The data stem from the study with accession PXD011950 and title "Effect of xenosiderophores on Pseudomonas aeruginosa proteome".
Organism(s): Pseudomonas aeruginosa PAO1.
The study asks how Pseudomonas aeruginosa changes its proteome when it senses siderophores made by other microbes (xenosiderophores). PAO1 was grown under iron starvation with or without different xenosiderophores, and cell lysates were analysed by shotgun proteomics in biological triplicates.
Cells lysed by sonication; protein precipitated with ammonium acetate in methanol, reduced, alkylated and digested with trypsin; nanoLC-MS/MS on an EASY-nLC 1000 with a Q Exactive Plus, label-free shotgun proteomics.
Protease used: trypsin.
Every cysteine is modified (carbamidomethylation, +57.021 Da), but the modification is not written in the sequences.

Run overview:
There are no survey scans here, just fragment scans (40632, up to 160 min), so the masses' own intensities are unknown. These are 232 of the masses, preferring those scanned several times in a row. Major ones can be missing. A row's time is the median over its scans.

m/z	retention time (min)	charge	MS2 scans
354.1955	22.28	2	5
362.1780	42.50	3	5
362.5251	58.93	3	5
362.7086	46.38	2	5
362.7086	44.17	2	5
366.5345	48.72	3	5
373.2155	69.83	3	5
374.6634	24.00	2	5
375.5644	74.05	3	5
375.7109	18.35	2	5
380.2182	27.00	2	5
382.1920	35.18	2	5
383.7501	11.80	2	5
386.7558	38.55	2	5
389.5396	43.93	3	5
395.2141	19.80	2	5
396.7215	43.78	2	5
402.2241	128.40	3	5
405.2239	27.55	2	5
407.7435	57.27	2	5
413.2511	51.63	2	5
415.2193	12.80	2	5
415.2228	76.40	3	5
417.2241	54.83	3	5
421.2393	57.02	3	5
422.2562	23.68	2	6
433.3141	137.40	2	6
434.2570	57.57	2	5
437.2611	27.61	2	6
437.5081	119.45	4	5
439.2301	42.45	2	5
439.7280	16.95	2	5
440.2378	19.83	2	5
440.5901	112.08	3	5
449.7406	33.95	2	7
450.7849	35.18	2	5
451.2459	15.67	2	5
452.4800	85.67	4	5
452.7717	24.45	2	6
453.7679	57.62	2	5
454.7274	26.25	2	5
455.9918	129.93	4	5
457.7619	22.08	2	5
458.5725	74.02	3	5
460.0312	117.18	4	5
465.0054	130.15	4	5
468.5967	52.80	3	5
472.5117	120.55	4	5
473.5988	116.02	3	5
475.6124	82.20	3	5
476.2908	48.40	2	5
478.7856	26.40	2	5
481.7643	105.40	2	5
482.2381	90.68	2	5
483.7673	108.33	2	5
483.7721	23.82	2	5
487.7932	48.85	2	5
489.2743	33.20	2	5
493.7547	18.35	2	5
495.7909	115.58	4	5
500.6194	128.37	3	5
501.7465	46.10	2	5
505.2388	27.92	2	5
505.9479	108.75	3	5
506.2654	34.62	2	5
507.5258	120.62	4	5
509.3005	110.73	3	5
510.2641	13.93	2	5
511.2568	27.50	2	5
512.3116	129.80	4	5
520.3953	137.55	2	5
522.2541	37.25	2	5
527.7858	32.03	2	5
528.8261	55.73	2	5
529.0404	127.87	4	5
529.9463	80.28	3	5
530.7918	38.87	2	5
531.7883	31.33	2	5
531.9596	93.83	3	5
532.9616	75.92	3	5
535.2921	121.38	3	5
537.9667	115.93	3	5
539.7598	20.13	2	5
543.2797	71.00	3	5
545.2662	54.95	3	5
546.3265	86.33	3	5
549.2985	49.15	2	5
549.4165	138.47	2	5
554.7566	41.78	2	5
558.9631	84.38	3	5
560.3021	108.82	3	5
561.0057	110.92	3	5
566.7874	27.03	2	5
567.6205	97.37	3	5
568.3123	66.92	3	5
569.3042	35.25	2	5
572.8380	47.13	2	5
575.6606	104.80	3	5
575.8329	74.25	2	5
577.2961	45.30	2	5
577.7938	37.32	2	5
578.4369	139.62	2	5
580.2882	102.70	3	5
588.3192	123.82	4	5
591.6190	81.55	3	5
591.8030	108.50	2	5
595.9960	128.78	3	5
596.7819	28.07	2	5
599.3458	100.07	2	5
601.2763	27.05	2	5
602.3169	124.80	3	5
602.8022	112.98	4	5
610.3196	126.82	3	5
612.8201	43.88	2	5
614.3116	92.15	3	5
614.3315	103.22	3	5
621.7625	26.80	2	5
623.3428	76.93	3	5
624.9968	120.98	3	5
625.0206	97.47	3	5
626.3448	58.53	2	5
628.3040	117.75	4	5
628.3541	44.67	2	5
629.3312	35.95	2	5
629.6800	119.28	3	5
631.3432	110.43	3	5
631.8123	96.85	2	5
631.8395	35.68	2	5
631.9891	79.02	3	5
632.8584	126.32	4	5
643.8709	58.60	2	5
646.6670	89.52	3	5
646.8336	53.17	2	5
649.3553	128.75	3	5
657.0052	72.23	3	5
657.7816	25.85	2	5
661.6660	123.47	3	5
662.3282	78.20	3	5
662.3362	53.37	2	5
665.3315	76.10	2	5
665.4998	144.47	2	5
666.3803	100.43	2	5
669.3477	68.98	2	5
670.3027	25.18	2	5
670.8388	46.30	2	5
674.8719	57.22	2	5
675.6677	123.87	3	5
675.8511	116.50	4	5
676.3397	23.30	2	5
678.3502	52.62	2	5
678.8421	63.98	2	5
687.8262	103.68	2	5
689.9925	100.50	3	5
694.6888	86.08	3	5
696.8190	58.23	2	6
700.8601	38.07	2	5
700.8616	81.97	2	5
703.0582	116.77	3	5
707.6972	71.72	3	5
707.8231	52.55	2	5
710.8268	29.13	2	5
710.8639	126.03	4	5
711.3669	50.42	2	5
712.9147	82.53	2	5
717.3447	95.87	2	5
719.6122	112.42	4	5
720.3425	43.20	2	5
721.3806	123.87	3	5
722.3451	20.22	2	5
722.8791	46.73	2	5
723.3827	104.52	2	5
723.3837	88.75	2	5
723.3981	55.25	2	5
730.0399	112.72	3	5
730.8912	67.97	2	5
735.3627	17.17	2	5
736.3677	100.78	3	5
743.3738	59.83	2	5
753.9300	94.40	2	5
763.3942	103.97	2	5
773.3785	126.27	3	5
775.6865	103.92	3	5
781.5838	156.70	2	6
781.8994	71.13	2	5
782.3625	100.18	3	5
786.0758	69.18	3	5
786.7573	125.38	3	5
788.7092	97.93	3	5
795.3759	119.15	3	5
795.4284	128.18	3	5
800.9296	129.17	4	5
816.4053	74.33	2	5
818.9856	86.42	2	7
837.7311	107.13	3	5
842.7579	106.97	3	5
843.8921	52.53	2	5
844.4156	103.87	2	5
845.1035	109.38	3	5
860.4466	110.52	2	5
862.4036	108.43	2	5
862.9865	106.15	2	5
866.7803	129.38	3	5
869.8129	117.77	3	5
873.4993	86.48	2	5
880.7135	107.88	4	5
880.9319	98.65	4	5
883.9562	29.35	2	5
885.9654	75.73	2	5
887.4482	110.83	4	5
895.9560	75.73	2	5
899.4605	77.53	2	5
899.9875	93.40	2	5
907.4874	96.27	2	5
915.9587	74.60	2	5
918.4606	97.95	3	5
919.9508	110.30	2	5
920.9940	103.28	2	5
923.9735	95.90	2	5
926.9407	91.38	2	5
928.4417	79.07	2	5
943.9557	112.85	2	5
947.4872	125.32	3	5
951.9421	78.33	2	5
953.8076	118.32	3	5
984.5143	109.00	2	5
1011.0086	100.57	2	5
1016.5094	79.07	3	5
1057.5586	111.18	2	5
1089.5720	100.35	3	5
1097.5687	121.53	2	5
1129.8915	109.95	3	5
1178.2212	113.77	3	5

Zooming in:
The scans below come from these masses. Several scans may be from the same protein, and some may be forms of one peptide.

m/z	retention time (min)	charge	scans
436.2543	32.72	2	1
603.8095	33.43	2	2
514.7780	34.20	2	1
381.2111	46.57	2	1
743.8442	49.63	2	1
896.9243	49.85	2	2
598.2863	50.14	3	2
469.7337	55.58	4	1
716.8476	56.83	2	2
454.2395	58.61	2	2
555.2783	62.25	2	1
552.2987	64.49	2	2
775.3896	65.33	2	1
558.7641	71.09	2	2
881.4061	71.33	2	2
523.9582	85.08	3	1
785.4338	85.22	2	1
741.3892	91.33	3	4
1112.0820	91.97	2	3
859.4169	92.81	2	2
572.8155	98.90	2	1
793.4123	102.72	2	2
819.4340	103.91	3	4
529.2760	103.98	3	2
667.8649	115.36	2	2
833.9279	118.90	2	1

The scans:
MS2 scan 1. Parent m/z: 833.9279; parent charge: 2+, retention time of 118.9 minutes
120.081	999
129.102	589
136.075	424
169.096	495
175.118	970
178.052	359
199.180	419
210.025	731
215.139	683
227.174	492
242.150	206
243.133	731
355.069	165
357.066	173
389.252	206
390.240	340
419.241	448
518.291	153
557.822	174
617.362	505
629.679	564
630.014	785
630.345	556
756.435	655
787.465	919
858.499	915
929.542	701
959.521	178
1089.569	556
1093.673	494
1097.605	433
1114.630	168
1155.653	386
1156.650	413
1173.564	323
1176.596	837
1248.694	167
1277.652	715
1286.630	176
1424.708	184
Fragment annotation: 175.118 = y1; 389.252 = y3; 518.291 = y4; 617.362 = y5; 787.465 = y7; 858.499 = y8; 929.542 = y9; 1089.569 = y10; 1176.596 = y11; 1277.652 = y12; 1424.708 = y13; 243.133 = b2; 215.139 = a2; 242.150 = int AGI; 120.081 = F immonium
Peptide candidates: {"ELFTSCAAGIVETLR": "99%"}
From: Orotidine 5'-phosphate decarboxylase (pyrF, Q59654)

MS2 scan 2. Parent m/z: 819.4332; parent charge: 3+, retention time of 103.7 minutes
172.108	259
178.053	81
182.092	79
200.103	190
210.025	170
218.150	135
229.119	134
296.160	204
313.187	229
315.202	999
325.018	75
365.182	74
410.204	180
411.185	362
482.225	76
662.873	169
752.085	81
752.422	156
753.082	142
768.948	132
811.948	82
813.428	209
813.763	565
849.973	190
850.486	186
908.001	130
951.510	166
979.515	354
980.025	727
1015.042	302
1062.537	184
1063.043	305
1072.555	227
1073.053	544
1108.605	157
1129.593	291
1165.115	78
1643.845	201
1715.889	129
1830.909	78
Fragment annotation: 218.150 = y2; 315.202 = y3; 849.973 = y16++; 979.515 = y19++; 1015.042 = y20++; 1072.555 = y21++; 200.103 = b2; 313.187 = b3; 182.092 = b2-H2O; 296.160 = b3-NH3; 410.204 = b4-H2O; 411.185 = b4-NH3; 482.225 = b5-NH3; 1062.537 = b21-H2O++; 172.108 = a2; 813.428 = p-H2O+++; 813.763 = p-NH3+++; 229.119 = int LD; 980.025 = y19++ isotope; 1063.043 = b21-H2O++ isotope; 1073.053 = y21++ isotope
Peptide candidates: {"QALDAGSDYLVIGRPISQAADPAK": "90%"}
From: Orotidine 5'-phosphate decarboxylase (pyrF, Q59654)

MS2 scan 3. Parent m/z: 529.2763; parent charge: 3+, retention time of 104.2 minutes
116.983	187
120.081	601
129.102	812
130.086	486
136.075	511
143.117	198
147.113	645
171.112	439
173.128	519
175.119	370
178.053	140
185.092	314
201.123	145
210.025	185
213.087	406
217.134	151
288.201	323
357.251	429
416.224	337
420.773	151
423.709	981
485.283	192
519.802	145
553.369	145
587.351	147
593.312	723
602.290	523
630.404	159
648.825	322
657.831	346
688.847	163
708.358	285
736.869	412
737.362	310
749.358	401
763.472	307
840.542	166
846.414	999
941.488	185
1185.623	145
Fragment annotation: 147.113 = y1; 763.472 = y6; 1185.623 = y10; 593.312 = y10++; 657.831 = y11++; 708.358 = y12++; 736.869 = y13++; 171.112 = b2; 129.102 = y1-H2O; 130.086 = y1-NH3; 648.825 = y11-H2O++; 143.117 = a2; 120.081 = F immonium; 136.075 = Y immonium
Peptide candidates: {"LGTEGSDYFKELVK": "90%"}
From: Poly(3-hydroxyalkanoate) granule-associated protein PhaI (PA5061, Q9HUC2)

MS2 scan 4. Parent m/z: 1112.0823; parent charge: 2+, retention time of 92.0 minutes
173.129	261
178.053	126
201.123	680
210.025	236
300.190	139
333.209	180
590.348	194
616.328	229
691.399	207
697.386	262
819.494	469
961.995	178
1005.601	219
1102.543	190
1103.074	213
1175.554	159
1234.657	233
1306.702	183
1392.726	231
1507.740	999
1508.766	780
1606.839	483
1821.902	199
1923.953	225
Fragment annotation: 333.209 = y3; 590.348 = y6; 691.399 = y7; 819.494 = y8; 1005.601 = y10; 1234.657 = y12; 1392.726 = y14; 1507.740 = y15; 1606.839 = y16; 1821.902 = y18; 961.995 = y19++; 201.123 = b2; 300.190 = b3; 616.328 = b6; 1102.543 = b11; 697.386 = b7-H2O; 173.129 = a2; 1103.074 = p-NH3++
Peptide candidates: {"SLVTSQVDSANDSVKTGLSSVK isolated at M+1": "99%"}
From: Poly(3-hydroxyalkanoate) granule-associated protein PhaI (PA5061, Q9HUC2)

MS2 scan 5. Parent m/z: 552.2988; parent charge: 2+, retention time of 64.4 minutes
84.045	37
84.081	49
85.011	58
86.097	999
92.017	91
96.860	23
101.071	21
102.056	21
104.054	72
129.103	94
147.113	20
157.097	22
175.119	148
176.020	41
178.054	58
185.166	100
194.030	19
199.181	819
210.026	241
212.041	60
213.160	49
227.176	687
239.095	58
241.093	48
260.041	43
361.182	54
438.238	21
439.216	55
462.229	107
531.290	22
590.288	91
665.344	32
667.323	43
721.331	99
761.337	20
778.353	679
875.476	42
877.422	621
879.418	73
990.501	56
Fragment annotation: 175.119 = y1; 361.182 = y3; 462.229 = y4; 590.288 = y5; 721.331 = y6; 778.353 = y7; 877.422 = y8; 439.216 = y8++; 990.501 = y9; 227.176 = b2; 199.181 = a2; 129.103 = int VG-CO; 157.097 = int VG; 185.166 = int LV-CO; 213.160 = int LV; 84.045 = E-H2O immonium; 86.097 = L/I immonium; 101.071 = Q immonium; 102.056 = E immonium; 104.054 = M immonium
Peptide candidates: {"ILVGMQTGER": "99%"}
From: DUF1073 domain-containing protein (CAZ10_14775, A0A241XRZ4)

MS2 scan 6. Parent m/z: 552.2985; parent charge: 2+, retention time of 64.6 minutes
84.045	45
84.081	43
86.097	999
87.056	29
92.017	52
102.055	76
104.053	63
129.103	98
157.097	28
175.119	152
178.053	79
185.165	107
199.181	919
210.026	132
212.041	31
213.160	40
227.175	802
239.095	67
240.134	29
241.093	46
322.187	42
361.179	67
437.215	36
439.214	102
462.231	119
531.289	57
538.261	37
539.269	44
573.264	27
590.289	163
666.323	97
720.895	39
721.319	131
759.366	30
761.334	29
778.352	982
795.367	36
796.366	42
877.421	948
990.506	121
The same precursor as scan 5 and at about the same time. The peaks in common include scan 5's y1, y3, y4, y5, y7, y8, y8++ and y9.
Fragment annotation: 175.119 = y1; 361.179 = y3; 462.231 = y4; 590.289 = y5; 778.352 = y7; 877.421 = y8; 439.214 = y8++; 990.506 = y9; 227.175 = b2; 573.264 = y5-NH3; 199.181 = a2; 129.103 = int VG-CO; 157.097 = int VG; 185.165 = int LV-CO; 213.160 = int LV; 84.045 = E-H2O immonium; 86.097 = L/I immonium; 102.055 = E immonium; 104.053 = M immonium
Peptide candidates: {"ILVGMQTGER": "99%"}
From: DUF1073 domain-containing protein (CAZ10_14775, A0A241XRZ4)
Probable second peptide in the scan: EKVEASNVEGATFDR/3 at m/z 551.27, with 437.215 = y3; 538.261 = y4; 666.323 = y6; 795.367 = y7

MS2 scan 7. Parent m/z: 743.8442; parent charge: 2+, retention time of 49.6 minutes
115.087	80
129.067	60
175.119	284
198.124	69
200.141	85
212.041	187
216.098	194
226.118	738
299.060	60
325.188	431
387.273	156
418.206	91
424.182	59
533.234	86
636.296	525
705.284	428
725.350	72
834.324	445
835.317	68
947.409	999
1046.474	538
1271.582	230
Fragment annotation: 175.119 = y1; 418.206 = y3; 533.234 = y4; 705.284 = y6; 834.324 = y7; 947.409 = y8; 1046.474 = y9; 1271.582 = y11; 636.296 = y11++; 216.098 = b2; 424.182 = b4-NH3; 198.124 = int PQ-CO; 226.118 = int PQ; 325.188 = int PQV
Peptide candidates: {"TNPQVIEGDDQDR": "99%"}
From: DUF1073 domain-containing protein (CAZ10_14775, A0A241XRZ4)

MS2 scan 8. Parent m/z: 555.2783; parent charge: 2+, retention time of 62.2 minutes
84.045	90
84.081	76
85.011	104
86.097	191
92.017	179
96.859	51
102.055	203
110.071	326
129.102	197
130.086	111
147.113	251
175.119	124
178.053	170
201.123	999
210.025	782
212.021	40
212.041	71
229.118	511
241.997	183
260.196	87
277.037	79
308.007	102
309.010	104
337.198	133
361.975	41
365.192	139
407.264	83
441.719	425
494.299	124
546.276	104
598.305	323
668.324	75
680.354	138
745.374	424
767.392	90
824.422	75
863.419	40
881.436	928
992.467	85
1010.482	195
Fragment annotation: 147.113 = y1; 260.196 = y2; 407.264 = y3; 494.299 = y4; 680.354 = y6; 767.392 = y7; 824.422 = y8; 881.436 = y9; 1010.482 = y10; 229.118 = b2; 129.102 = y1-H2O; 130.086 = y1-NH3; 863.419 = y9-H2O; 992.467 = y10-H2O; 201.123 = a2; 546.276 = p-H2O++; 84.045 = E-H2O immonium; 84.081 = K-NH3 immonium; 86.097 = L/I immonium; 102.055 = E immonium
Peptide candidates: {"VEGGSGESFLK": "99%"}
From: DUF1073 domain-containing protein (CAZ10_14775, A0A241XRZ4)

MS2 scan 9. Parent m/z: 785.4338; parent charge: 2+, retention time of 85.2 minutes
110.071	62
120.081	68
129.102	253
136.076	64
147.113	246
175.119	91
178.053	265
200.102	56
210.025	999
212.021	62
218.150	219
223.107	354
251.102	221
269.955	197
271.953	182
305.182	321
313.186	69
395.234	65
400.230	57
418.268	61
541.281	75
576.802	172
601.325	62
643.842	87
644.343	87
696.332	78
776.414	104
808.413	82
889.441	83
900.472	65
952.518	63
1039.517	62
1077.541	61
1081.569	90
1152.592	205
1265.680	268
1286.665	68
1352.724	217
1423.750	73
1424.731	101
Fragment annotation: 147.113 = y1; 218.150 = y2; 305.182 = y3; 418.268 = y4; 1286.665 = y12; 643.842 = y12++; 952.518 = b9; 1081.569 = b10; 541.281 = b10++; 1152.592 = b11; 576.802 = b11++; 1265.680 = b12; 1352.724 = b13; 1423.750 = b14; 129.102 = y1-H2O; 601.325 = y6-NH3; 644.343 = y12++ isotope
Peptide candidates: {"IGIPSRNDVEALSAK": "99%"}
From: Poly(3-hydroxyalkanoate) granule-associated protein PhaI (PA5061, Q9HUC2)

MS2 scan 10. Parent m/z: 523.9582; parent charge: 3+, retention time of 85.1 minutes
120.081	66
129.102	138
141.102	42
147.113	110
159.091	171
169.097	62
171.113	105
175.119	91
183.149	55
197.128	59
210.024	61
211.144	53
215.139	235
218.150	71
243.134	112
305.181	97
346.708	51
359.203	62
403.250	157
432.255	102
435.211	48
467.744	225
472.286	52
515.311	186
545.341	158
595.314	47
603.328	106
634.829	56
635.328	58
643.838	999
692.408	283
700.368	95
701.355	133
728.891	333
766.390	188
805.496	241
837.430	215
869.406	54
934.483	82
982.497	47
Same neutral mass as scan 9, at another charge and at about the same time. Recurring here: scan 9's y1, y2, y3 and y12++.
Fragment annotation: 147.113 = y1; 218.150 = y2; 305.181 = y3; 595.314 = y11++; 643.838 = y12++; 728.891 = y14++; 171.113 = b2; 129.102 = y1-H2O; 634.829 = y12-H2O++; 635.328 = y12-NH3++
Peptide candidates: {"IGIPSRNDVEALSAK": "99%"}
From: Poly(3-hydroxyalkanoate) granule-associated protein PhaI (PA5061, Q9HUC2)

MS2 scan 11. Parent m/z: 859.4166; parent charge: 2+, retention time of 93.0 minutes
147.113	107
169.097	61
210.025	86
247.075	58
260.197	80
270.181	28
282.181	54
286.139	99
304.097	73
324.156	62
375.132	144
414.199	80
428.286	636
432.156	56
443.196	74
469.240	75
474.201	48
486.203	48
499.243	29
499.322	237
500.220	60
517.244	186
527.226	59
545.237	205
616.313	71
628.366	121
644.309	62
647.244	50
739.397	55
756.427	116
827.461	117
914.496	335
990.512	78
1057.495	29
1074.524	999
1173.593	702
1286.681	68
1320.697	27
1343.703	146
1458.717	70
Fragment annotation: 147.113 = y1; 260.197 = y2; 428.286 = y4; 499.322 = y5; 628.366 = y6; 756.427 = y7; 827.461 = y8; 914.496 = y9; 1074.524 = y10; 1173.593 = y11; 1286.681 = y12; 1343.703 = y13; 1458.717 = y14; 375.132 = b4; 432.156 = b5; 545.237 = b6; 644.309 = b7; 739.397 = y7-NH3; 1057.495 = y10-NH3; 527.226 = b6-H2O; 517.244 = a6; 616.313 = a7; 169.097 = int AP; 247.075 = int MD; 270.181 = int GLV; 282.181 = int PAL; 286.139 = int DGL; 304.097 = int GMD
Peptide candidates: {"AGMDGLVCSAQEAPALK": "99%"}
From: Orotidine 5'-phosphate decarboxylase (pyrF, Q59654)

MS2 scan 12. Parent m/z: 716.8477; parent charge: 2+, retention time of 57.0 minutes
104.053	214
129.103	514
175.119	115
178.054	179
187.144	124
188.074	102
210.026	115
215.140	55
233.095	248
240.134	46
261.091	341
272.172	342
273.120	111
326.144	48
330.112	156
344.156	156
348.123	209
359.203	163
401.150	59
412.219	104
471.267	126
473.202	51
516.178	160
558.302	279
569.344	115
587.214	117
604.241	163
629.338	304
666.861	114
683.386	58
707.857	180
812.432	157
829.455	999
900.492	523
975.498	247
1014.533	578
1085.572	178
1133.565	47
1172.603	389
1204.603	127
Fragment annotation: 175.119 = y1; 272.172 = y2; 471.267 = y4; 558.302 = y5; 629.338 = y6; 829.455 = y8; 900.492 = y9; 1014.533 = y10; 1085.572 = y11; 1172.603 = y12; 261.091 = b2; 348.123 = b3; 604.241 = b6; 812.432 = y8-NH3; 330.112 = b3-H2O; 401.150 = b4-H2O; 516.178 = b5-NH3; 587.214 = b6-NH3; 233.095 = a2; 273.120 = int SAN; 344.156 = int SANA; 104.053 = M immonium
Peptide candidates: {"MESANAISASAQPR": "99%"}
From: Probable MFS dicarboxylate transporter (PA5530, Q9HT43)

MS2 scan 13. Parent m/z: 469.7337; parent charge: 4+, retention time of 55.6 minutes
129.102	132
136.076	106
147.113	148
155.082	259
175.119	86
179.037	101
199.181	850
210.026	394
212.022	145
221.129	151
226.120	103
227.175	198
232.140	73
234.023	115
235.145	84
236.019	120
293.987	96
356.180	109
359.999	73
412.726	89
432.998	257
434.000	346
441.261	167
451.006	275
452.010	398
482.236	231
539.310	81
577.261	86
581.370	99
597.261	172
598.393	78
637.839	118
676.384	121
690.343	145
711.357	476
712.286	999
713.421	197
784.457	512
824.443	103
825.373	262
Fragment annotation: none
Peptide candidates: unassigned

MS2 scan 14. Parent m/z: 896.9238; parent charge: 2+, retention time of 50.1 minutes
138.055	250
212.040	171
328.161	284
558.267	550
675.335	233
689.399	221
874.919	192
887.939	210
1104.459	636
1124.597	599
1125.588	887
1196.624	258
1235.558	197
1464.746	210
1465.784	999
Fragment annotation: 689.399 = y6; 558.267 = b6; 1104.459 = b12
Peptide candidates: {"GATRGDGSTGEDITSNVR": "60%", "anything else": "40%"}
From: DNA ligase (ligA, Q9I3I4), if the peptide is right

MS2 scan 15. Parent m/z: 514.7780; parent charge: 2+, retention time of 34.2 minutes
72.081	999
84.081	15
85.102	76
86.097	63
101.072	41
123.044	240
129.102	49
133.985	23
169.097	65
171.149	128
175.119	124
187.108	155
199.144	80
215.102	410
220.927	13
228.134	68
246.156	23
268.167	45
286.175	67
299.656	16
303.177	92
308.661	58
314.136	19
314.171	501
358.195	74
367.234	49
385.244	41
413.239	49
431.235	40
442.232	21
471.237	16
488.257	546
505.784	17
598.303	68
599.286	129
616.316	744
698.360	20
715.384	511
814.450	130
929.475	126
Fragment annotation: 175.119 = y1; 303.177 = y2; 431.235 = y3; 488.257 = y4; 616.316 = y5; 308.661 = y5++; 715.384 = y6; 358.195 = y6++; 814.450 = y7; 929.475 = y8; 215.102 = b2; 314.171 = b3; 413.239 = b4; 599.286 = y5-NH3; 698.360 = y6-NH3; 187.108 = a2; 286.175 = a3; 385.244 = a4; 171.149 = int VV-CO; 199.144 = int VV; 228.134 = int VQ; 442.232 = int DVVQ; 72.081 = V immonium; 101.072 = Q immonium
Peptide candidates: {"VDVVQGQQR": "99%"}
From: RcpA (rcpA, Q9HW96)

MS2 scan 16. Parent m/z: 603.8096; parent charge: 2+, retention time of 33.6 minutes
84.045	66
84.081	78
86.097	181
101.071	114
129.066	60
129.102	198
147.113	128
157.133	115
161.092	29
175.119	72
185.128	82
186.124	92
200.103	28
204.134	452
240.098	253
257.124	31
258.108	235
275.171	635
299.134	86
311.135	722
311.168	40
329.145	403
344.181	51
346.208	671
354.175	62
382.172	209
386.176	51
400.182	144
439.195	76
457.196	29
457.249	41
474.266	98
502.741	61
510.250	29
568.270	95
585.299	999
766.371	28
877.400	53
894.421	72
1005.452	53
Fragment annotation: 147.113 = y1; 510.250 = y4; 766.371 = y6; 894.421 = y7; 185.128 = b2; 129.102 = y1-H2O; 877.400 = y7-NH3; 1005.452 = y8-NH3; 502.741 = y8-H2O++; 157.133 = a2; 84.045 = E-H2O immonium; 84.081 = K-NH3 immonium; 86.097 = L/I immonium; 101.071 = Q immonium
Peptide candidates: {"LAQQQQAYEK": "90%"}
From: Probable ATP-binding protein YheS (PA5252, Q9HTU2)

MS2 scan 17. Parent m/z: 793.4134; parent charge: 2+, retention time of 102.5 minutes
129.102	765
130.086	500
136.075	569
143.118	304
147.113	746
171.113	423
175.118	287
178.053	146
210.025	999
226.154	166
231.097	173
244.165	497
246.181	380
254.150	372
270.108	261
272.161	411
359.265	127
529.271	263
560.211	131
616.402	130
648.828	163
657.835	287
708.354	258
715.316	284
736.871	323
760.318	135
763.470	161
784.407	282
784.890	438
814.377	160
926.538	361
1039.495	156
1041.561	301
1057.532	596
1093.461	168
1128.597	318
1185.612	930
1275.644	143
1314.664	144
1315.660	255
Same neutral mass as scan 3, in a different charge state, but 2 min earlier. The peaks in common include scan 3's b2, y1, y6, y10, y11++, y12++ and y13++.
Fragment annotation: 147.113 = y1; 246.181 = y2; 359.265 = y3; 616.402 = y5; 763.470 = y6; 926.538 = y7; 1041.561 = y8; 1128.597 = y9; 1185.612 = y10; 1314.664 = y11; 657.835 = y11++; 708.354 = y12++; 736.871 = y13++; 171.113 = b2; 272.161 = b3; 129.102 = y1-H2O; 130.086 = y1-NH3; 648.828 = y11-H2O++; 254.150 = b3-H2O; 143.118 = a2; 244.165 = a3; 784.407 = p-H2O++; 784.890 = p-NH3++; 231.097 = int TE; 136.075 = Y immonium
Peptide candidates: {"LGTEGSDYFKELVK": "99%"}
From: Poly(3-hydroxyalkanoate) granule-associated protein PhaI (PA5061, Q9HUC2)

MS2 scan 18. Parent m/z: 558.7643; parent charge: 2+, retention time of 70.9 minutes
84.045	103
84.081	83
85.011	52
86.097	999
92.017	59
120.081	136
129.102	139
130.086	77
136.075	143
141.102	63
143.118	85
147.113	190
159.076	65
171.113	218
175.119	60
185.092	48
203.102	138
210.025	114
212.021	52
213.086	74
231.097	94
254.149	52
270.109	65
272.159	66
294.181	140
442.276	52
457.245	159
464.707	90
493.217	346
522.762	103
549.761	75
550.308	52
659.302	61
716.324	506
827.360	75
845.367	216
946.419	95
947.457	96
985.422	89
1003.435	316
Compared with scan 3, this peptide measures about 469.29 Da lighter. The peaks in common include scan 3's b2 and y1. Moved by the same mass: scan 3's y6 to 294.181 (y2 here), y10 to 716.324 (y6 here).
Fragment annotation: 147.113 = y1; 294.181 = y2; 457.245 = y3; 659.302 = y5; 716.324 = y6; 845.367 = y7; 946.419 = y8; 1003.435 = y9; 171.113 = b2; 272.159 = b3; 129.102 = y1-H2O; 130.086 = y1-NH3; 827.360 = y7-H2O; 464.707 = y8-H2O++; 985.422 = y9-H2O; 493.217 = y9-H2O++; 254.149 = b3-H2O; 143.118 = a2; 549.761 = p-H2O++; 159.076 = int GT; 203.102 = int TE-CO; 213.086 = int TE-H2O; 231.097 = int TE; 84.045 = E-H2O immonium; 84.081 = K-NH3 immonium; 86.097 = L/I immonium; 120.081 = F immonium; 136.075 = Y immonium
Peptide candidates: {"LGTEGSDYFK": "99%"}
From: Poly(3-hydroxyalkanoate) granule-associated protein PhaI (PA5061, Q9HUC2)

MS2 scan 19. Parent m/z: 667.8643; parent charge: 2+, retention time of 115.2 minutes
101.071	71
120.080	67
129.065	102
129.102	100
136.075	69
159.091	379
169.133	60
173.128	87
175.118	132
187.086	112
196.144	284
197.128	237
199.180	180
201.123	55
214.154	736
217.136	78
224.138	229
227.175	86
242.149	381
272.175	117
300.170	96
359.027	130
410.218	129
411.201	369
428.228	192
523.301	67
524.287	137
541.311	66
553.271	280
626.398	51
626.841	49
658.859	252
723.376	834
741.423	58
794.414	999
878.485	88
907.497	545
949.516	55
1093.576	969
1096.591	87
Fragment annotation: 175.118 = y1; 553.271 = y5; 723.376 = y7; 794.414 = y8; 907.497 = y9; 1093.576 = y10; 242.149 = b2; 428.228 = b3; 541.311 = b4; 224.138 = b2-H2O; 410.218 = b3-H2O; 411.201 = b3-NH3; 523.301 = b4-H2O; 524.287 = b4-NH3; 101.071 = a1; 214.154 = a2; 658.859 = p-H2O++; 129.065 = int AG; 272.175 = int IW-CO; 300.170 = int IW; 136.075 = Y immonium; 159.091 = W immonium
Peptide candidates: {"QIWLAGLGAYSR": "99%"}
From: Poly(3-hydroxyalkanoate) granule-associated protein PhaI (PA5061, Q9HUC2)

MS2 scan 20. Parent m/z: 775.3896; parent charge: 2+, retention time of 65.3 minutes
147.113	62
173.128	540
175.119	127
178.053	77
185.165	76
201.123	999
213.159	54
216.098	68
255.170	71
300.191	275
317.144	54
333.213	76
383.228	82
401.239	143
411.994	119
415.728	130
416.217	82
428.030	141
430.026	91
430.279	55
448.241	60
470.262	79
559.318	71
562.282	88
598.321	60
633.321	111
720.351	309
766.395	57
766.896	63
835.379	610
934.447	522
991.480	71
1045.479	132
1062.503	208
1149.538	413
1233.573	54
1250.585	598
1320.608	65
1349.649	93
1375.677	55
Fragment annotation: 147.113 = y1; 333.213 = y3; 448.241 = y4; 562.282 = y5; 633.321 = y6; 720.351 = y7; 835.379 = y8; 934.447 = y9; 1062.503 = y10; 1149.538 = y11; 1250.585 = y12; 1349.649 = y13; 201.123 = b2; 300.191 = b3; 401.239 = b4; 1045.479 = y10-NH3; 383.228 = b4-H2O; 470.262 = b5-H2O; 598.321 = b6-H2O; 173.128 = a2; 216.098 = int SQ; 317.144 = int TSQ; 416.217 = int VTSQ
Peptide candidates: {"SLVTSQVDSANDSVK": "99%"}
From: Poly(3-hydroxyalkanoate) granule-associated protein PhaI (PA5061, Q9HUC2)
Probable second peptide in the scan: VITYGADRDEALAR/2 at m/z 775.40, with 175.119 = y1; 213.159 = b2; 430.279 = y4; 559.318 = y5; 991.480 = b9; 1375.677 = b13

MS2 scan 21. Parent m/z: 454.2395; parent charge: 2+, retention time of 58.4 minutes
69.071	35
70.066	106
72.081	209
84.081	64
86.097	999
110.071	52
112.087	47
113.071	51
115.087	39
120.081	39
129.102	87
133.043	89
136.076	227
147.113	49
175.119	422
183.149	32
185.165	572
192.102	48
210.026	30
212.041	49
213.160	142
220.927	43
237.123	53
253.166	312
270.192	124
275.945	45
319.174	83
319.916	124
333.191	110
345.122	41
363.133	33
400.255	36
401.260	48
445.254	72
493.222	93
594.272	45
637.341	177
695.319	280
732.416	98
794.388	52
Fragment annotation: 147.113 = y1; 333.191 = y2; 493.222 = y3; 594.272 = y4; 695.319 = y5; 794.388 = y6; 213.160 = b2; 129.102 = y1-H2O; 185.165 = a2; 345.122 = int TTC-H2O; 363.133 = int TTC; 72.081 = V immonium; 84.081 = K-NH3 immonium; 86.097 = L/I immonium; 133.043 = C(cam) immonium
Peptide candidates: {"IVTTCWK": "95%"}
From: DUF1073 domain-containing protein (CAZ10_14775, A0A241XRZ4)

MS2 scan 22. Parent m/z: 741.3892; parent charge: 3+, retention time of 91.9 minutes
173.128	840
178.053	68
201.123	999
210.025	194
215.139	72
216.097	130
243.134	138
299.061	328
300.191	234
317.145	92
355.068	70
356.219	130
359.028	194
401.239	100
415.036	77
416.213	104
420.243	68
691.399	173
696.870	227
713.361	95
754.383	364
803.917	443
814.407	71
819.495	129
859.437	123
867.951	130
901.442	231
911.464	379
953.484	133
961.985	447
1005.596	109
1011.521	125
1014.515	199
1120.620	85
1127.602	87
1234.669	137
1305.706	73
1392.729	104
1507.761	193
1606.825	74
Relative to scan 20, this peptide measures about 672.38 Da heavier. The peaks in common include scan 20's b2, b3 and b4. Shifted by that mass: that scan's y1 to 819.495 (y8 here), y3 to 1005.596 (y10 here), y4 to 1120.620 (y11 here), y5 to 1234.669 (y12 here), y6 to 1305.706 (y13 here).
Fragment annotation: 420.243 = y4; 691.399 = y7; 819.495 = y8; 1005.596 = y10; 1120.620 = y11; 1234.669 = y12; 1305.706 = y13; 1392.729 = y14; 696.870 = y14++; 1507.761 = y15; 754.383 = y15++; 1606.825 = y16; 803.917 = y16++; 867.951 = y17++; 911.464 = y18++; 961.985 = y19++; 1011.521 = y20++; 201.123 = b2; 300.191 = b3; 401.239 = b4; 859.437 = y17-NH3++; 173.128 = a2; 216.097 = int SQ; 317.145 = int TSQ; 416.213 = int VTSQ
Peptide candidates: {"SLVTSQVDSANDSVKTGLSSVK": "99%"}
From: Poly(3-hydroxyalkanoate) granule-associated protein PhaI (PA5061, Q9HUC2)
Probable second peptide in the scan: EILIISTPQDTPR/2 at m/z 741.91, with 243.134 = b2; 356.219 = b3; 713.361 = y6; 814.407 = y7; 901.442 = y8; 1014.515 = y9; 1127.602 = y10

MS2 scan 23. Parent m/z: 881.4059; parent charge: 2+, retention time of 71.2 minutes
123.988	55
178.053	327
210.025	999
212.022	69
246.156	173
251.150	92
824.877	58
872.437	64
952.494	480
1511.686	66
Fragment annotation: 246.156 = y2; 1511.686 = y14; 824.877 = y15++; 251.150 = b2
Peptide candidates: {"LHTELDNADGYTADAR": "60%", "anything else": "40%"}
From: Probable ATP-binding protein YheS (PA5252, Q9HTU2), if the peptide is right

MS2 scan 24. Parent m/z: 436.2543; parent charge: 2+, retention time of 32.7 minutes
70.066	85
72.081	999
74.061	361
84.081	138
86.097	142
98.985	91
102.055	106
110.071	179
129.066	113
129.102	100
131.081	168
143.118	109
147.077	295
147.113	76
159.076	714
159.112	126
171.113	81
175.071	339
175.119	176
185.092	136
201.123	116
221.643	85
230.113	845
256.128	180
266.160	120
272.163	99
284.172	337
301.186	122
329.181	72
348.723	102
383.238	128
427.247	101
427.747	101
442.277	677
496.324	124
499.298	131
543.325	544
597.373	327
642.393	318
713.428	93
Fragment annotation: 175.119 = y1; 442.277 = y4; 221.643 = y4++; 543.325 = y5; 272.163 = y5++; 642.393 = y6; 713.428 = y7; 159.076 = b2; 230.113 = b3; 329.181 = b4; 74.061 = a1; 131.081 = a2; 301.186 = a4; 427.247 = p-H2O++; 129.066 = int GA; 143.118 = int AV-CO; 171.113 = int AV; 201.123 = int VT; 70.066 = P immonium; 72.081 = V immonium; 427.747 = p-H2O++ isotope
Peptide candidates: {"TGAVTPVAR": "99%"}
From: DNA ligase (ligA, Q9I3I4)

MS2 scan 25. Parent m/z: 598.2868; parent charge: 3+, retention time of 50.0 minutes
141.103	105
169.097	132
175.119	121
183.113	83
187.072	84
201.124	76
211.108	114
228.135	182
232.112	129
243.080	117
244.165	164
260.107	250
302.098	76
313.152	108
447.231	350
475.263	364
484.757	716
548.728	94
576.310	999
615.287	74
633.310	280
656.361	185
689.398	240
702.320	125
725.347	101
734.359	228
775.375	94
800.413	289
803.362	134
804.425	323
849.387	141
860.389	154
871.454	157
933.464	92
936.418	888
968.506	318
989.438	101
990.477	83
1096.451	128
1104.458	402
Fragment annotation: 175.119 = y1; 475.263 = y4; 576.310 = y5; 689.398 = y6; 804.425 = y7; 933.464 = y8; 990.477 = y9; 615.287 = b7; 702.320 = b8; 803.362 = b9; 860.389 = b10; 989.438 = b11; 1104.458 = b12; 775.375 = a9; 302.098 = int GED
Peptide candidates: {"GATRGDGSTGEDITSNVR": "99%"}
From: DNA ligase (ligA, Q9I3I4)
Probable second peptide in the scan: VCSDTWGGSAR/2 at m/z 598.26, with 260.107 = b2; 447.231 = y5; 633.310 = y6; 734.359 = y7; 849.387 = y8; 936.418 = y9; 1096.451 = y10

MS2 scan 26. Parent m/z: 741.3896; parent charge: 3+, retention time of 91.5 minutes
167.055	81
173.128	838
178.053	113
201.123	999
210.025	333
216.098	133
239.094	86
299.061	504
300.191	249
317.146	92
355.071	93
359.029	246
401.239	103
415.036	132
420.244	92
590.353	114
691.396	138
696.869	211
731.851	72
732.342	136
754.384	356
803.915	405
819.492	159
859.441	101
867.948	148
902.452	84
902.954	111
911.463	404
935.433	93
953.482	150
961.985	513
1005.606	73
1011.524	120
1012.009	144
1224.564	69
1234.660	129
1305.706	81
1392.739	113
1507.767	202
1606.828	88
Same precursor as scan 22 and at about the same time. Recurring here: that scan's y15, y15++, y16, y16++, y17++, y18++, y19++ and y20++.
Fragment annotation: 420.244 = y4; 590.353 = y6; 691.396 = y7; 819.492 = y8; 1234.660 = y12; 1305.706 = y13; 1392.739 = y14; 696.869 = y14++; 1507.767 = y15; 754.384 = y15++; 1606.828 = y16; 803.915 = y16++; 867.948 = y17++; 911.463 = y18++; 961.985 = y19++; 1011.524 = y20++; 201.123 = b2; 300.191 = b3; 401.239 = b4; 859.441 = y17-NH3++; 902.452 = y18-H2O++; 902.954 = y18-NH3++; 953.482 = y19-NH3++; 173.128 = a2; 216.098 = int SQ; 317.146 = int TSQ
Peptide candidates: {"SLVTSQVDSANDSVKTGLSSVK": "99%"}
From: Poly(3-hydroxyalkanoate) granule-associated protein PhaI (PA5061, Q9HUC2)

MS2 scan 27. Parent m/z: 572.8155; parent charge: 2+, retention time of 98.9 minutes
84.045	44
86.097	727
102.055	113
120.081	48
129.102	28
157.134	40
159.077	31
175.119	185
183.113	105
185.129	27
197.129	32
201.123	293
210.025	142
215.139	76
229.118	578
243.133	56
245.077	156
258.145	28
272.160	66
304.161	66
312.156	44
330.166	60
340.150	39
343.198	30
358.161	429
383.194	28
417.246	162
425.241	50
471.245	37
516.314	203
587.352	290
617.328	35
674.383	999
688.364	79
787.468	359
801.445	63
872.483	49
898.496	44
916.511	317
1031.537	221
Fragment annotation: 175.119 = y1; 304.161 = y2; 417.246 = y3; 516.314 = y4; 587.352 = y5; 674.383 = y6; 787.468 = y7; 916.511 = y8; 1031.537 = y9; 229.118 = b2; 358.161 = b3; 471.245 = b4; 898.496 = y8-H2O; 340.150 = b3-H2O; 201.123 = a2; 330.166 = a3; 159.077 = int SA; 215.139 = int EL-CO; 243.133 = int EL; 245.077 = int DE; 258.145 = int SAV; 272.160 = int LSA; 84.045 = E-H2O immonium; 86.097 = L/I immonium; 102.055 = E immonium
Peptide candidates: {"LDELSAVLER": "99%"}
From: Poly(3-hydroxyalkanoate) granule-associated protein PhaI (PA5061, Q9HUC2)

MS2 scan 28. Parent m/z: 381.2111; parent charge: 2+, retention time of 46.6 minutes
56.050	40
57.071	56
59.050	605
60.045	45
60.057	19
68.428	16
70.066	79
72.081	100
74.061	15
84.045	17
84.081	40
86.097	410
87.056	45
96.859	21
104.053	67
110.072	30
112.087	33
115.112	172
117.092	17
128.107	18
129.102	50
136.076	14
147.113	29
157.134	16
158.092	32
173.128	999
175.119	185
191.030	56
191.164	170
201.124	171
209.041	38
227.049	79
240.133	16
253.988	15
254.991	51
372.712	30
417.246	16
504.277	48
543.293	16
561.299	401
Fragment annotation: 175.119 = y1; 417.246 = y3; 504.277 = y4; 561.299 = y5; 201.124 = b2; 158.092 = y1-NH3; 543.293 = y5-H2O; 240.133 = b3-H2O; 60.045 = a1; 173.128 = a2; 84.045 = E-H2O immonium; 86.097 = L/I immonium; 112.087 = R-NH3 immonium
Peptide candidates: {"SLGSLER": "98%"}
From: DNA ligase (ligA, Q9I3I4)

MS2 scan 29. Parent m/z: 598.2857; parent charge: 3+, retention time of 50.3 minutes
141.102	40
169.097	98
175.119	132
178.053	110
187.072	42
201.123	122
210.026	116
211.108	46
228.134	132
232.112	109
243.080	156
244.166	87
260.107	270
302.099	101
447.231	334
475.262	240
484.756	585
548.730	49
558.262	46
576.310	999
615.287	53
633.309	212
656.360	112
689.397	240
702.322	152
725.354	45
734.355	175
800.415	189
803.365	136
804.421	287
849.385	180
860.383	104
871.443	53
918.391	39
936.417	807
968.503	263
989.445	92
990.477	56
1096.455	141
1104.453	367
Same precursor as scan 25 and at about the same time. Shared peaks include that scan's b10, b12, y1, y4, y5, y6, y7 and y9.
Fragment annotation: 175.119 = y1; 475.262 = y4; 576.310 = y5; 689.397 = y6; 804.421 = y7; 990.477 = y9; 558.262 = b6; 615.287 = b7; 702.322 = b8; 803.365 = b9; 860.383 = b10; 1104.453 = b12; 302.099 = int GED
Peptide candidates: {"GATRGDGSTGEDITSNVR": "99%"}
From: DNA ligase (ligA, Q9I3I4)
Probable second peptide in the scan: VCSDTWGGSAR/2 at m/z 598.26, with 260.107 = b2; 447.231 = y5; 633.309 = y6; 734.355 = y7; 849.385 = y8; 936.417 = y9; 1096.455 = y10

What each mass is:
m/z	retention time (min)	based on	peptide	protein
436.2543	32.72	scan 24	TGAVTPVAR	ligA
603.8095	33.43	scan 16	LAQQQQAYEK	Probable ATP-binding protein YheS (Q9HTU2)
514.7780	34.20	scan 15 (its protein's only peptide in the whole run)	VDVVQGQQR	rcpA (rests on one peptide)
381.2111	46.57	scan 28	SLGSLER	ligA
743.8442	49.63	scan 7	TNPQVIEGDDQDR	DUF1073 domain-containing protein (A0A241XRZ4)
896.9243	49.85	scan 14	GATRGDGSTGEDITSNVR (uncertain)	ligA, if the peptide is right
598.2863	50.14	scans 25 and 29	GATRGDGSTGEDITSNVR	ligA
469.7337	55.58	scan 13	no label	-
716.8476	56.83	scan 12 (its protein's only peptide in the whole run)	MESANAISASAQPR	Probable MFS dicarboxylate transporter (Q9HT43) (rests on one peptide)
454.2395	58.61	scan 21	IVTTCWK	DUF1073 domain-containing protein (A0A241XRZ4)
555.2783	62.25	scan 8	VEGGSGESFLK	DUF1073 domain-containing protein (A0A241XRZ4)
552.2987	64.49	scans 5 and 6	ILVGMQTGER	DUF1073 domain-containing protein (A0A241XRZ4)
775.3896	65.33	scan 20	SLVTSQVDSANDSVK	Poly(3-hydroxyalkanoate) granule-associated protein PhaI (Q9HUC2)
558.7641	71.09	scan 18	LGTEGSDYFK	Poly(3-hydroxyalkanoate) granule-associated protein PhaI (Q9HUC2)
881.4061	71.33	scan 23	LHTELDNADGYTADAR (uncertain)	Probable ATP-binding protein YheS (Q9HTU2), if the peptide is right
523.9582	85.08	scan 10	IGIPSRNDVEALSAK	Poly(3-hydroxyalkanoate) granule-associated protein PhaI (Q9HUC2)
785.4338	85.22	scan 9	IGIPSRNDVEALSAK	Poly(3-hydroxyalkanoate) granule-associated protein PhaI (Q9HUC2)
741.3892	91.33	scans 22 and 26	SLVTSQVDSANDSVKTGLSSVK	Poly(3-hydroxyalkanoate) granule-associated protein PhaI (Q9HUC2)
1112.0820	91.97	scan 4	SLVTSQVDSANDSVKTGLSSVK isolated at M+1	Poly(3-hydroxyalkanoate) granule-associated protein PhaI (Q9HUC2)
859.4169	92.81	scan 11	AGMDGLVCSAQEAPALK	pyrF
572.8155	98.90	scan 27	LDELSAVLER	Poly(3-hydroxyalkanoate) granule-associated protein PhaI (Q9HUC2)
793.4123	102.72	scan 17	LGTEGSDYFKELVK	Poly(3-hydroxyalkanoate) granule-associated protein PhaI (Q9HUC2)
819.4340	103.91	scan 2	QALDAGSDYLVIGRPISQAADPAK	pyrF
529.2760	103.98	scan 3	LGTEGSDYFKELVK	Poly(3-hydroxyalkanoate) granule-associated protein PhaI (Q9HUC2)
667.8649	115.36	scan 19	QIWLAGLGAYSR	Poly(3-hydroxyalkanoate) granule-associated protein PhaI (Q9HUC2)
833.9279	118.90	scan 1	ELFTSCAAGIVETLR	pyrF

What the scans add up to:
- Scans 1, 2 and 11: 3 peptides of Orotidine 5'-phosphate decarboxylase (pyrF, Q59654). These scans cover residues 39-53, 152-168 and 199-222 of its 232 residues.
- Scans 3, 4, 9, 10, 17, 18, 19, 20, 22, 26 and 27: 7 peptides of Poly(3-hydroxyalkanoate) granule-associated protein PhaI (PA5061, Q9HUC2). These scans cover residues 27-52, 63-84 and 109-133 of its 138 residues.
- Scans 5, 6, 7, 8 and 21: 4 peptides of DUF1073 domain-containing protein (CAZ10_14775, A0A241XRZ4). These scans cover residues 70-89, 229-239 and 326-335 of its 456 residues.
- Scans 24, 25, 28 and 29: 3 peptides of DNA ligase (ligA, Q9I3I4). These scans cover residues 146-163, 346-354 and 555-561 of its 794 residues. Scan 14 may belong here too.